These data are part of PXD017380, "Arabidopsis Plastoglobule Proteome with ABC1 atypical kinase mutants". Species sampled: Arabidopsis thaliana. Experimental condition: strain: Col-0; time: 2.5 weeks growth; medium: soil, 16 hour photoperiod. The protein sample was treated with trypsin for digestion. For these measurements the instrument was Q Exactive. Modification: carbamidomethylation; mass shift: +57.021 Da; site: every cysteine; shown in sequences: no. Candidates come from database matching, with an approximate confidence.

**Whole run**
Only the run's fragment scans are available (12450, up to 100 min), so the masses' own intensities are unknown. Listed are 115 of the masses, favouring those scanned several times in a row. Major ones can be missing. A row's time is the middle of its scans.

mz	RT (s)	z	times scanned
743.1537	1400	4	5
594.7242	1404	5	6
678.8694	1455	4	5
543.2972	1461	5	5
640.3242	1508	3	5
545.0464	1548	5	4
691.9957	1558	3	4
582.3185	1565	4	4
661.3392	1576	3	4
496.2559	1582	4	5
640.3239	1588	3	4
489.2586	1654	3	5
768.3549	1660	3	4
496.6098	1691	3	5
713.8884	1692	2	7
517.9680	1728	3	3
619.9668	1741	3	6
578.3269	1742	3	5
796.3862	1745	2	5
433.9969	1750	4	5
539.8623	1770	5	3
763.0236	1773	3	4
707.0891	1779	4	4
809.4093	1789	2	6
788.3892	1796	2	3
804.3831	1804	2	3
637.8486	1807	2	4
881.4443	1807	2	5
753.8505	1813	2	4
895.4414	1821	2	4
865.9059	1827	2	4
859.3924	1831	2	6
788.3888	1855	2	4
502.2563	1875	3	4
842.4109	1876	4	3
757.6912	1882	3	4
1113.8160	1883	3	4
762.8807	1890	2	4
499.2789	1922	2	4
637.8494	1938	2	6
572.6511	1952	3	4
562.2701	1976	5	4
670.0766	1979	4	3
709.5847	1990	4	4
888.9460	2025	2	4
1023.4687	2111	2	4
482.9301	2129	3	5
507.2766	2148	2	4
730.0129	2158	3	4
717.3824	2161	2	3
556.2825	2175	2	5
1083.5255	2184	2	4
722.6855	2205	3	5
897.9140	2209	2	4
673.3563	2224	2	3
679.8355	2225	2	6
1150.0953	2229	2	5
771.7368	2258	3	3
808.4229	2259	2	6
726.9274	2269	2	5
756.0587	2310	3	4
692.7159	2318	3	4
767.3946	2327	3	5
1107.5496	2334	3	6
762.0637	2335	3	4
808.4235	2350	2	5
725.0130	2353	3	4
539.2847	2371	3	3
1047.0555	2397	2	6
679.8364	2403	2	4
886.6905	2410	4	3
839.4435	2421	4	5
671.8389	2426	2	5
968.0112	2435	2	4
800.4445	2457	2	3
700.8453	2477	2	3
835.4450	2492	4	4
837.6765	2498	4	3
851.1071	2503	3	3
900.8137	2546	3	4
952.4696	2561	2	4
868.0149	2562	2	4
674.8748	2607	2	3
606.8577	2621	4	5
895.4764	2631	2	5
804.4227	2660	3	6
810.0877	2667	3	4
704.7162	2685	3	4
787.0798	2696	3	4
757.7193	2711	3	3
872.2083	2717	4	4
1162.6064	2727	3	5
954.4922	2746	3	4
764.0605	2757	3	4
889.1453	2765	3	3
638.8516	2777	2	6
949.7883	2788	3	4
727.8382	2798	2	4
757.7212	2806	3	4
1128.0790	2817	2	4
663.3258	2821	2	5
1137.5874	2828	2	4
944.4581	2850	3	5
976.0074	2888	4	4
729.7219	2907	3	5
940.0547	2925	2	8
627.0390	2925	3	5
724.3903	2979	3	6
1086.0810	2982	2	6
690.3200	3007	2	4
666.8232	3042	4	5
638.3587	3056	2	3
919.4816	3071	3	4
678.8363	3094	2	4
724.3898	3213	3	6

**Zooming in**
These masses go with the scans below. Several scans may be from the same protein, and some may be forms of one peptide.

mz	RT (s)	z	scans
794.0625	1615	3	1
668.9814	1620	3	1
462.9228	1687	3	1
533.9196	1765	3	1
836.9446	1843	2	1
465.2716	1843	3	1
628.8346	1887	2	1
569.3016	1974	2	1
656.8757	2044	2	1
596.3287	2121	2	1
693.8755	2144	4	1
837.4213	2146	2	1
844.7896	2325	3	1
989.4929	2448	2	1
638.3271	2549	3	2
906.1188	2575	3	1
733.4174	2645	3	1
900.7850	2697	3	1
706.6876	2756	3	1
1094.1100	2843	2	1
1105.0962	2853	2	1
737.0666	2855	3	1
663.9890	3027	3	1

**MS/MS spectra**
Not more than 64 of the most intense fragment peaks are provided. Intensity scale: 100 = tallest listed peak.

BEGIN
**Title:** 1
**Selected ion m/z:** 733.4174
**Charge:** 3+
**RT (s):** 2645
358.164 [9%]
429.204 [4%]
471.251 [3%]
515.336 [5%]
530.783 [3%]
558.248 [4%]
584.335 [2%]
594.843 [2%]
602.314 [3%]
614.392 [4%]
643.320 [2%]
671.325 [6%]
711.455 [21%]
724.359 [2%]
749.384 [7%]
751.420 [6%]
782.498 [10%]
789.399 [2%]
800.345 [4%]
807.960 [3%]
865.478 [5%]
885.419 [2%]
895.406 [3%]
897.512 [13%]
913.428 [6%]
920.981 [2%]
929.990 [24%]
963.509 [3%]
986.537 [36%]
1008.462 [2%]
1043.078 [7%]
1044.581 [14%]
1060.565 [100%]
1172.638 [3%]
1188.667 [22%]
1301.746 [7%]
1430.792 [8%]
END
Shortlist:
#1 LLIEDLAELKPTIFCAVPR - very high
From: Long chain acyl-CoA synthetase 4 (LACS4, Q9T0A0)
Annotated peaks: 358.164 int. IED; 429.204 int. EDLA; 471.251 int. LIED; 530.783 y9²⁺; 584.335 b5; 594.843 y10²⁺; 602.314 y5; 749.384 y6; 751.420 y13²⁺; 807.960 y14²⁺; 865.478 y15²⁺; 897.512 b8; 920.981 y16-H2O²⁺; 929.990 y16²⁺; 963.509 y8; 986.537 y17²⁺; 1043.078 y18²⁺; 1060.565 y9; 1188.667 y10; 1301.746 y11; 1430.792 y12
Likely interfering peptide: ALGEAQDDILQFDAPVLINR (3+, m/z 733.39): 515.336 y4; 711.455 y6; 782.498 y7; 800.345 b8; 913.428 b9

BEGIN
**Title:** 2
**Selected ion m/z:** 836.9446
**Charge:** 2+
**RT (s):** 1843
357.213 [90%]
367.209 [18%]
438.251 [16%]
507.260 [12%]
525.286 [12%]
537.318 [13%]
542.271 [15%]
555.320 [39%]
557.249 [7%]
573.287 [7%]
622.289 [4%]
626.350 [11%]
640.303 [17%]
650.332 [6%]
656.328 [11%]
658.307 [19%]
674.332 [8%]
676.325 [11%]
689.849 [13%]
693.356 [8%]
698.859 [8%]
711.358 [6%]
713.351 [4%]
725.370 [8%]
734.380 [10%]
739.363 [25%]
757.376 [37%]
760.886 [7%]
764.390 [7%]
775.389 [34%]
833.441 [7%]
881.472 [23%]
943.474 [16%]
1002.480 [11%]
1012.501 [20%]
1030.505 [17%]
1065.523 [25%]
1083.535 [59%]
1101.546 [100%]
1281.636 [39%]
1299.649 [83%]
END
Shortlist: no confident match

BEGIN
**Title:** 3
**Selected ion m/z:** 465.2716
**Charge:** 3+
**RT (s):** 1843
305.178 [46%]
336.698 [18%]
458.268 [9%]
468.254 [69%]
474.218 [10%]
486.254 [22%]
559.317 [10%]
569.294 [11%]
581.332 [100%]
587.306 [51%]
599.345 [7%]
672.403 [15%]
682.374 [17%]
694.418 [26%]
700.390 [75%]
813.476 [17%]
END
Shortlist:
#1 LTKEDIILYSAK - high
From: Ribonuclease J (RNJ, Q84W56)
Annotated peaks: 474.218 int. TKED; 569.294 b5-H2O; 581.332 y5; 587.306 b5; 682.374 b6-H2O; 694.418 y6; 700.390 b6; 813.476 b7

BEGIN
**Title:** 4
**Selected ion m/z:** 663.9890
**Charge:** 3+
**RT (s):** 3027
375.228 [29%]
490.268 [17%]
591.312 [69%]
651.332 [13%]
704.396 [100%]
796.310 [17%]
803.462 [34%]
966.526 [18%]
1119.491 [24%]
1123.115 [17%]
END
Shortlist:
#1 ENFFEEIDYVITDTVR - high
From: Protein RETICULATA-RELATED 6, chloroplastic (RER6, Q8RWG3)
Annotated peaks: 490.268 y4; 591.312 y5; 704.396 y6; 796.310 b6; 803.462 y7; 966.526 y8

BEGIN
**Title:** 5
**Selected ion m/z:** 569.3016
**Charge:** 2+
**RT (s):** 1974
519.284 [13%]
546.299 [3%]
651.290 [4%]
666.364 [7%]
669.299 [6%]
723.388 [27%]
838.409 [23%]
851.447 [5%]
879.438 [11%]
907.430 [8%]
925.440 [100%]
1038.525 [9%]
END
Shortlist:
#1 VLSN(deam)GFSSLGR - very high
From: Ribonuclease J (RNJ, Q84W56)
Annotated peaks: 519.284 y5; 666.364 y6; 723.388 y7; 838.409 y8; 907.430 y9-H2O; 925.440 y9; 1038.525 y10

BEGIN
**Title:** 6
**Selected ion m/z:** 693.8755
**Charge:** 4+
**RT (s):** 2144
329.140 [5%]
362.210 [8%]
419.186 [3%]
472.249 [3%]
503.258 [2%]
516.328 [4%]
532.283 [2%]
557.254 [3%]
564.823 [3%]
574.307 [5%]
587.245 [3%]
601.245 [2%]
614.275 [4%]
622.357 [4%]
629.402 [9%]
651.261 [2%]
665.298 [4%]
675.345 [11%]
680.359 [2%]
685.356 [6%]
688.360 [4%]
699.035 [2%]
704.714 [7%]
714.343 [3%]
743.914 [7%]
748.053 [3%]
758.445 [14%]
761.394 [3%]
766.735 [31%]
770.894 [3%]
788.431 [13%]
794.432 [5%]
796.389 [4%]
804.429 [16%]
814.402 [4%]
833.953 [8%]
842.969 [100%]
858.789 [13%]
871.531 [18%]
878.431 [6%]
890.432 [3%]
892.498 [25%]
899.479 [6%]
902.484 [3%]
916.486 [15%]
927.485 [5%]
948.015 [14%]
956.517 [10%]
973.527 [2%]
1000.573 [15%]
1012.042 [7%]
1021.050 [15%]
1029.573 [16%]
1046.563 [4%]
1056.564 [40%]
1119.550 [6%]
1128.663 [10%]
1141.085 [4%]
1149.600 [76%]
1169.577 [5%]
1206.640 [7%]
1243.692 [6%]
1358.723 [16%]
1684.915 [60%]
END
Shortlist:
#1 VVYLGEAEQVPTKDDKELELEIVR - very high
From: Protein RETICULATA-RELATED 6, chloroplastic (RER6, Q8RWG3)
Annotated peaks: 362.210 b3; 622.357 y10²⁺; 629.402 y5; 685.356 int. PTKDDK; 704.714 y18³⁺; 743.914 y12²⁺; 758.445 y6; 766.735 y20³⁺; 794.432 y13²⁺; 804.429 y21³⁺; 814.402 b15-NH3²⁺; 833.953 y14-H2O²⁺; 842.969 y14²⁺; 858.789 y22³⁺; 871.531 y7; 892.498 y15²⁺; 948.015 y16-NH3²⁺; 956.517 y16²⁺; 1000.573 y8; 1012.042 y17-H2O²⁺; 1021.050 y17²⁺; 1056.564 y18²⁺; 1128.663 y9; 1141.085 y20-NH3²⁺; 1149.600 y20²⁺; 1243.692 y10; 1358.723 y11; 1684.915 y14

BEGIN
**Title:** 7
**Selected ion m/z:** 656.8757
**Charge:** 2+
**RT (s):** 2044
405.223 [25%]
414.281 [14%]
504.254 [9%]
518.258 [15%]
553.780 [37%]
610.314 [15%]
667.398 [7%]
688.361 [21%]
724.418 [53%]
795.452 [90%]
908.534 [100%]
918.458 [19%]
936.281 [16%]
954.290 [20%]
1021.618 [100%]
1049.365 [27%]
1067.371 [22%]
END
Shortlist:
#1 YQIIAGLIEHR - very high
From: Protein RETICULATA-RELATED 6, chloroplastic (RER6, Q8RWG3) (or a close relative)
Annotated peaks: 405.223 b3; 667.398 y5; 724.418 y6; 795.452 y7; 908.534 y8; 1021.618 y9

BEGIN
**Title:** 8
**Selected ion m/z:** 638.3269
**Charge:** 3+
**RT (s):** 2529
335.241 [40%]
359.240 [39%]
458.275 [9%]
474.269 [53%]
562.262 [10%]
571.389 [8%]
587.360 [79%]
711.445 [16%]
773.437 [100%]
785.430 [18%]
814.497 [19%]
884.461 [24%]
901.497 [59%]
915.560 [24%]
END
Shortlist:
#1 TLNSYFGTQQWIDLAR - high
From: Protein RETICULATA-RELATED 6, chloroplastic (RER6, Q8RWG3)
Annotated peaks: 359.240 y3; 474.269 y4; 562.262 b5-NH3; 587.360 y5; 773.437 y6; 884.461 y7-NH3; 901.497 y7

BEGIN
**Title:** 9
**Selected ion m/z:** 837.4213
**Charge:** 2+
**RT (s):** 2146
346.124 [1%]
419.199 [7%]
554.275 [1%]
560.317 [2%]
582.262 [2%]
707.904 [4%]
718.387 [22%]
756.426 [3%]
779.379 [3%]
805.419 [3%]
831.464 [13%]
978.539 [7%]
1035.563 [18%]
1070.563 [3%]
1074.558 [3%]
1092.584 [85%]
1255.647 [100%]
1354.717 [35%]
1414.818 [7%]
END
Shortlist:
#1 TAM(ox)VYGGFLGTSANLR - very high
From: Protein RETICULATA-RELATED 6, chloroplastic (RER6, Q8RWG3)
Annotated peaks: 419.199 b4; 560.317 y5; 582.262 b5; 718.387 y7; 779.379 b8-CH4SO; 805.419 parent-CH4SO²⁺; 831.464 y8; 978.539 y9; 1035.563 y10; 1092.584 y11; 1255.647 y12; 1354.717 y13

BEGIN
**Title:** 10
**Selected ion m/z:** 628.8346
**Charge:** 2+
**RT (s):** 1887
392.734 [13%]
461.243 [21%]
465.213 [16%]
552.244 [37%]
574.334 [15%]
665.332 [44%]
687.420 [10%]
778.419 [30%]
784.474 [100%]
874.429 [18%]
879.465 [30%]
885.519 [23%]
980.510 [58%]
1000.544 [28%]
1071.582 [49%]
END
Shortlist:
#1 LYTTLISSCAK - very high
From: Pentatricopeptide repeat-containing protein MRL1, chloroplastic (MRL1, Q0WLC6)
Annotated peaks: 461.243 b4-H2O; 465.213 y4; 552.244 y5; 574.334 b5-H2O; 665.332 y6; 687.420 b6-H2O; 778.419 y7; 879.465 b8; 980.510 y9
Likely interfering peptide: LAADTPLLTGQR (2+, m/z 628.36): 784.474 y7; 885.519 y8; 1000.544 y9; 1071.582 y10

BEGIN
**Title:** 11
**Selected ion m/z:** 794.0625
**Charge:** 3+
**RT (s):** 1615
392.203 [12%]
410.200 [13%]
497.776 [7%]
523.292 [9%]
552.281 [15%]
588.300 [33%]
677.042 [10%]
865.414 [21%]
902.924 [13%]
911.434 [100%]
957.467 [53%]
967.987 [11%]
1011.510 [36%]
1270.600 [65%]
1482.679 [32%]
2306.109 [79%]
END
Shortlist:
#1 ASSISIPNKPDPSEPNSAPSEQK - high
From: UDP-N-acetylglucosamine--dolichyl-phosphate N-acetylglucosaminephosphotransferase (At2g41490, A0A178VV44)
Annotated peaks: 552.281 int. PNKPD; 588.300 y5; 902.924 y17-NH3²⁺; 911.434 y17²⁺; 957.467 y9; 967.987 y18²⁺; 1011.510 y19²⁺; 1270.600 y12; 1482.679 y14

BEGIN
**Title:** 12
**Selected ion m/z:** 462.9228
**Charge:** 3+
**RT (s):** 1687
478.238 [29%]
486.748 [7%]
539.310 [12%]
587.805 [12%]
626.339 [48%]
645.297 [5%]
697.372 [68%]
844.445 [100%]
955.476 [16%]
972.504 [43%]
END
Shortlist:
#1 VITTQFASNIHR - very high
From: Ribonuclease J (RNJ, Q84W56)
Annotated peaks: 478.238 y8-NH3²⁺; 486.748 y8²⁺; 539.310 y4; 587.805 y10²⁺; 626.339 y5; 697.372 y6; 844.445 y7; 955.476 y8-NH3; 972.504 y8

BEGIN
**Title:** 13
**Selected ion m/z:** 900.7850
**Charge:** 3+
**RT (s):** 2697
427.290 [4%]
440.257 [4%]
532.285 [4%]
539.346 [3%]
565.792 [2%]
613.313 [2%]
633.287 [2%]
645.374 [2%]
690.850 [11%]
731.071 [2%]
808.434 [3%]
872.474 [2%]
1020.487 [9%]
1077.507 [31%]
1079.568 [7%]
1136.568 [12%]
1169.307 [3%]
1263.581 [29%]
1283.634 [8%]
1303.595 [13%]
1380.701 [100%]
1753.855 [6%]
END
Shortlist:
#1 STFDMSLPTQIVPFGPSSYLSAQAR - high
From: Protein RETICULATA-RELATED 6, chloroplastic (RER6, Q8RWG3)
Annotated peaks: 532.285 y5; 645.374 y6; 690.850 y13²⁺; 808.434 y7; 1079.568 y10; 1136.568 y11; 1283.634 y12; 1380.701 y13

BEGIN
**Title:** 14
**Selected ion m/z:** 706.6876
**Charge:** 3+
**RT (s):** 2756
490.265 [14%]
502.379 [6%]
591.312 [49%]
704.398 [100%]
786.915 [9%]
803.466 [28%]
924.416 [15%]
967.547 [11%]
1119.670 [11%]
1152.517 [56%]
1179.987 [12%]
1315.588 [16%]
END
Relative to scan 4, the neutral mass is about 128.10 Da heavier. Recurring here: scan 4's y4, y5, y6 and y7. Moved by the same mass: that scan's b6 to 924.416 (b7 here).
Shortlist:
#1 KENFFEEIDYVITDTVR - high
From: Protein RETICULATA-RELATED 6, chloroplastic (RER6, Q8RWG3)
Annotated peaks: 490.265 y4; 591.312 y5; 704.398 y6; 803.466 y7; 924.416 b7; 1152.517 b9; 1315.588 b10

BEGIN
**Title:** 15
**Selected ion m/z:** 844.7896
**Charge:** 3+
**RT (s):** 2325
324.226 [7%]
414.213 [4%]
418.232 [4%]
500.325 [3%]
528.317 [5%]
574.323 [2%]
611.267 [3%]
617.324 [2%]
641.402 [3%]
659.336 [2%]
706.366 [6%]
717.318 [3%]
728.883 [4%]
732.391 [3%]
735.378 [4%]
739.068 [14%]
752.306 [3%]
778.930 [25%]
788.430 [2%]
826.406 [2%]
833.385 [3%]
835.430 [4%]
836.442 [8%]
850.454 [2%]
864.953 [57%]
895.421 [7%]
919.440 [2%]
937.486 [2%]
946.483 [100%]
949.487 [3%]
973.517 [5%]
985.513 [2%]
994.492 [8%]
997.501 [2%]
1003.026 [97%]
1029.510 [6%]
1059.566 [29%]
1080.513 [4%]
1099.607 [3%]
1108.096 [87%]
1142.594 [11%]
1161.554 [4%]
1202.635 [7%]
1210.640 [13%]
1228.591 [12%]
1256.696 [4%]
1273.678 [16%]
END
Shortlist:
#1 LGFPILYGDGSRPSVLQSAGVSSPK - very high
From: K(+) efflux antiporter 3, chloroplastic (KEA3, Q9M0Z3)
Annotated peaks: 418.232 y4; 500.325 a5; 528.317 b5; 574.323 y6; 641.402 b6; 732.391 y8; 739.068 y22³⁺; 778.930 y16²⁺; 836.442 y17²⁺; 864.953 y18²⁺; 937.486 y19-H2O²⁺; 946.483 y19²⁺; 1003.026 y20²⁺; 1059.566 y21²⁺; 1108.096 y22²⁺; 1256.696 y13

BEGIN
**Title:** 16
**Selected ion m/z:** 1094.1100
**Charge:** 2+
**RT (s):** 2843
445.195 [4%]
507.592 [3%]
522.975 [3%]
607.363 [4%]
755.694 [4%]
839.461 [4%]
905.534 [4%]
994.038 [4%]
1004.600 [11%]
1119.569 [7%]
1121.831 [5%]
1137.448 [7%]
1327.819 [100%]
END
Shortlist:
#1 LSDELSSQPLLVNAISFVVR - high
From: Protein RETICULATA-RELATED 6, chloroplastic (RER6, Q8RWG3)
Annotated peaks: 445.195 b4; 607.363 y5; 905.534 y8; 994.038 y18²⁺; 1004.600 y9; 1327.819 y12

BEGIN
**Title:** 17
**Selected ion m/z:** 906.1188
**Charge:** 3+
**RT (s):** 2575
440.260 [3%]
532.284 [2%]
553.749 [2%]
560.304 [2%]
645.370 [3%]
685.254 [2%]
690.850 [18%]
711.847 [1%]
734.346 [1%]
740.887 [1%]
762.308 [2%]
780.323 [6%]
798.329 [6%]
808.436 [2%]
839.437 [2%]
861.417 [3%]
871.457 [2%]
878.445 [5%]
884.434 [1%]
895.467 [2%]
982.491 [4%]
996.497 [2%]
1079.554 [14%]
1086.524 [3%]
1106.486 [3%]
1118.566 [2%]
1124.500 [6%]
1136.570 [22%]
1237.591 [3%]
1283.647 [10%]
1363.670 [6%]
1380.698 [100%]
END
Against scan 13, this peptide measures about 16.00 Da heavier. Recurring here: that scan's y5, y6, y7, y10, y11, y12, y13 and y13²⁺.
Shortlist:
#1 STFDM(ox)SLPTQIVPFGPSSYLSAQAR - very high
From: Protein RETICULATA-RELATED 6, chloroplastic (RER6, Q8RWG3)
Annotated peaks: 532.284 y5; 645.370 y6; 685.254 b6; 690.850 y13²⁺; 780.323 b7-H2O; 798.329 b7; 808.436 y7; 878.445 y8-NH3; 895.467 y8; 982.491 y9; 1079.554 y10; 1106.486 b10-H2O; 1118.566 y11-H2O; 1124.500 b10; 1136.570 y11; 1237.591 b11; 1283.647 y12; 1363.670 y13-NH3; 1380.698 y13

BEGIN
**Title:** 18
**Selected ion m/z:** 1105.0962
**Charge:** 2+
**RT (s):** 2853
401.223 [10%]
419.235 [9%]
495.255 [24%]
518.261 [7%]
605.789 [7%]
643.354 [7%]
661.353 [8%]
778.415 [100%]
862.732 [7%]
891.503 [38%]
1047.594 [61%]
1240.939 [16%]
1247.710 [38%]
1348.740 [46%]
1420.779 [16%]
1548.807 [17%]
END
Shortlist:
#1 AFSLLEEATSLGVLPSVSFNK - high
From: Pentatricopeptide repeat-containing protein MRL1, chloroplastic (MRL1, Q0WLC6)
Annotated peaks: 401.223 b4-H2O; 419.235 b4; 495.255 y4; 518.261 int. PSVSF; 643.354 b6-H2O; 661.353 b6; 778.415 y7; 891.503 y8; 1047.594 y10; 1247.710 y12; 1348.740 y13; 1548.807 y15

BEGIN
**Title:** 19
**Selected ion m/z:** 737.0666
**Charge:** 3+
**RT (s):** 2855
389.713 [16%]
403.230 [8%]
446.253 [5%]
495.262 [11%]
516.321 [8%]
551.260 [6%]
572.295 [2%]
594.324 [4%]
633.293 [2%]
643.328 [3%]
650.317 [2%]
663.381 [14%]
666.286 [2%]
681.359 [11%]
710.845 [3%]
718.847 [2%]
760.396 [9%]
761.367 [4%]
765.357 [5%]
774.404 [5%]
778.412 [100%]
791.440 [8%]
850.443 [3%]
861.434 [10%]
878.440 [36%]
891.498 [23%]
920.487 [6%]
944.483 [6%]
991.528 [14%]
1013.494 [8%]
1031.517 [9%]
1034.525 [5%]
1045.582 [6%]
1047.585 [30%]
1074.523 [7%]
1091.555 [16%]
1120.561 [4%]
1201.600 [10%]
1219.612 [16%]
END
The same neutral mass as scan 18, at another charge and at about the same time. Recurring here: that scan's y4, y7, y8 and y10.
Shortlist:
#1 AFSLLEEATSLGVLPSVSFNK - high
From: Pentatricopeptide repeat-containing protein MRL1, chloroplastic (MRL1, Q0WLC6)
Annotated peaks: 389.713 y7²⁺; 446.253 y8²⁺; 495.262 y4; 594.324 y5; 681.359 y6; 760.396 y7-H2O; 778.412 y7; 861.434 b8; 891.498 y8; 944.483 b9-H2O; 1031.517 b10-H2O; 1047.585 y10; 1201.600 b12-H2O; 1219.612 b12

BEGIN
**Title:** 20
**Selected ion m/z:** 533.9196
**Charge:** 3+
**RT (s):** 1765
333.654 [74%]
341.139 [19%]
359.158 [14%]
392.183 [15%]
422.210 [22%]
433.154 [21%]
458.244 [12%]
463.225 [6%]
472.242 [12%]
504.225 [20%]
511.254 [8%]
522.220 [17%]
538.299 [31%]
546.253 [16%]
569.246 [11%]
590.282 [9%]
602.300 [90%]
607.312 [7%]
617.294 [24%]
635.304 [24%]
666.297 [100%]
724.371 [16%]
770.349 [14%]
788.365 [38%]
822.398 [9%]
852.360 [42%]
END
Shortlist:
#1 IYDATAIGEPM(ox)AM(ox)GK - very high
From: Protein RETICULATA-RELATED 6, chloroplastic (RER6, Q8RWG3)
Annotated peaks: 333.654 y6²⁺; 359.158 int. DATA; 392.183 b3; 422.210 y4; 463.225 b4; 546.253 b5-H2O; 569.246 y5; 602.300 y6-CH4SO; 607.312 a6; 617.294 b6-H2O; 635.304 b6; 666.297 y6; 788.365 y8-CH4SO; 852.360 y8

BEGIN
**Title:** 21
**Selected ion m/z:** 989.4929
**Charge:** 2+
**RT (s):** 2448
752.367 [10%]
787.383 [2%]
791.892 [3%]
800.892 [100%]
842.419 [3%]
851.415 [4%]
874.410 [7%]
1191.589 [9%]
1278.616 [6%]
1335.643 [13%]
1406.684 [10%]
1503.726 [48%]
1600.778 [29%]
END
Shortlist:
#1 LYTPPAGSGFISGFSSFSR - high
From: Protein RETICULATA-RELATED 6, chloroplastic (RER6, Q8RWG3)
Annotated peaks: 752.367 y15²⁺; 787.383 y7; 791.892 y16-H2O²⁺; 800.892 y16²⁺; 842.419 y17-H2O²⁺; 851.415 y17²⁺; 874.410 y8; 1278.616 y12; 1335.643 y13; 1406.684 y14; 1503.726 y15; 1600.778 y16

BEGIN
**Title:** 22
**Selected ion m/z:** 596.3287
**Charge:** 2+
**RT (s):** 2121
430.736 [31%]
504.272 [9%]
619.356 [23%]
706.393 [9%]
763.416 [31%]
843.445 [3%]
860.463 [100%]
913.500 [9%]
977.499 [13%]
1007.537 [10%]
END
Shortlist:
#1 LAFPGSPIYAR - high
From: K(+) efflux antiporter 3, chloroplastic (KEA3, Q9M0Z3)
Annotated peaks: 430.736 y8²⁺; 504.272 y9²⁺; 619.356 y5; 706.393 y6; 763.416 y7; 843.445 y8-NH3; 860.463 y8; 1007.537 y9

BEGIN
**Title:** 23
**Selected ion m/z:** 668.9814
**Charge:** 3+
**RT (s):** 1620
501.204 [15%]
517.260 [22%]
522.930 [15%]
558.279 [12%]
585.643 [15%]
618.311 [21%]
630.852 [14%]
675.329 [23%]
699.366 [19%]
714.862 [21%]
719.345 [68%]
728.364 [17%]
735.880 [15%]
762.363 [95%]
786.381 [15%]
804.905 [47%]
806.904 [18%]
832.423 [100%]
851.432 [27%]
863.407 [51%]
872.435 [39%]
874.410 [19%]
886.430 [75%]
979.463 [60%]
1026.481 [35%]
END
Shortlist:
#1 K(me)SDICTIM(ox)YTSGTTGDPK - very low
#2 KSD(me)ICTIM(ox)YTSGTTGDPK - very low
The site of the modification is ambiguous.
From: Long chain acyl-CoA synthetase 4 (LACS4, Q9T0A0), if the peptide is right
Annotated peaks (top candidate): 517.260 y5; 618.311 y6; 675.329 y7; 719.345 b6; 762.363 y8; 832.423 b7; 863.407 y9; 979.463 b8; 1026.481 y10

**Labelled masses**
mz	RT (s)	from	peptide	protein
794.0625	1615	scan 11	ASSISIPNKPDPSEPNSAPSEQK	UDP-N-acetylglucosamine--dolichyl-phosphate N-acetylglucosaminephosphotransferase (A0A178VV44)
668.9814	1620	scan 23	K(me)SDICTIM(ox)YTSGTTGDPK (only a guess)	LACS4, if the peptide is right
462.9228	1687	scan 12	VITTQFASNIHR	RNJ
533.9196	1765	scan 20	IYDATAIGEPM(ox)AM(ox)GK	RER6
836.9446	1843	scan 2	unknown	-
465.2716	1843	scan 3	LTKEDIILYSAK	RNJ
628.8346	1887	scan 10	LYTTLISSCAK	MRL1
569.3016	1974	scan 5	VLSN(deam)GFSSLGR	RNJ
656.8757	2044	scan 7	YQIIAGLIEHR	RER6 (or a close relative)
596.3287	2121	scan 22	LAFPGSPIYAR	KEA3
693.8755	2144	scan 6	VVYLGEAEQVPTKDDKELELEIVR	RER6
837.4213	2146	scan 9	TAM(ox)VYGGFLGTSANLR	RER6
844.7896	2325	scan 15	LGFPILYGDGSRPSVLQSAGVSSPK	KEA3
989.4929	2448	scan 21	LYTPPAGSGFISGFSSFSR	RER6
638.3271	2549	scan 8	TLNSYFGTQQWIDLAR	RER6
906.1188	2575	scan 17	STFDM(ox)SLPTQIVPFGPSSYLSAQAR	RER6
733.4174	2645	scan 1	LLIEDLAELKPTIFCAVPR	LACS4
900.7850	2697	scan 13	STFDMSLPTQIVPFGPSSYLSAQAR	RER6
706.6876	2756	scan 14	KENFFEEIDYVITDTVR	RER6
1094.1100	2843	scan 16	LSDELSSQPLLVNAISFVVR	RER6
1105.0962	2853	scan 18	AFSLLEEATSLGVLPSVSFNK	MRL1
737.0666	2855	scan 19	AFSLLEEATSLGVLPSVSFNK	MRL1
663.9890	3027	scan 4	ENFFEEIDYVITDTVR	RER6

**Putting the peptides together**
- Scans 3, 5 and 12: 3 peptides of Ribonuclease J (RNJ, Q84W56). These scans cover residues 330-341, 425-436 and 534-544 of its 911 residues.
- Scans 4, 6, 7, 8, 9, 13, 14, 16, 17, 20 and 21: 10 peptides of Protein RETICULATA-RELATED 6, chloroplastic (RER6, Q8RWG3). These scans cover residues 133-147, 161-184, 282-300, 302-326, 511-527 and 641-703 of its 745 residues. 1 of the peptides could also come from a close relative.
- Scans 10, 18 and 19: 2 peptides of Pentatricopeptide repeat-containing protein MRL1, chloroplastic (MRL1, Q0WLC6). These scans cover residues 504-514 and 929-949 of its 1089 residues.
- Scans 15 and 22: 2 peptides of K(+) efflux antiporter 3, chloroplastic (KEA3, Q9M0Z3). These scans cover residues 574-598 and 619-629 of its 776 residues.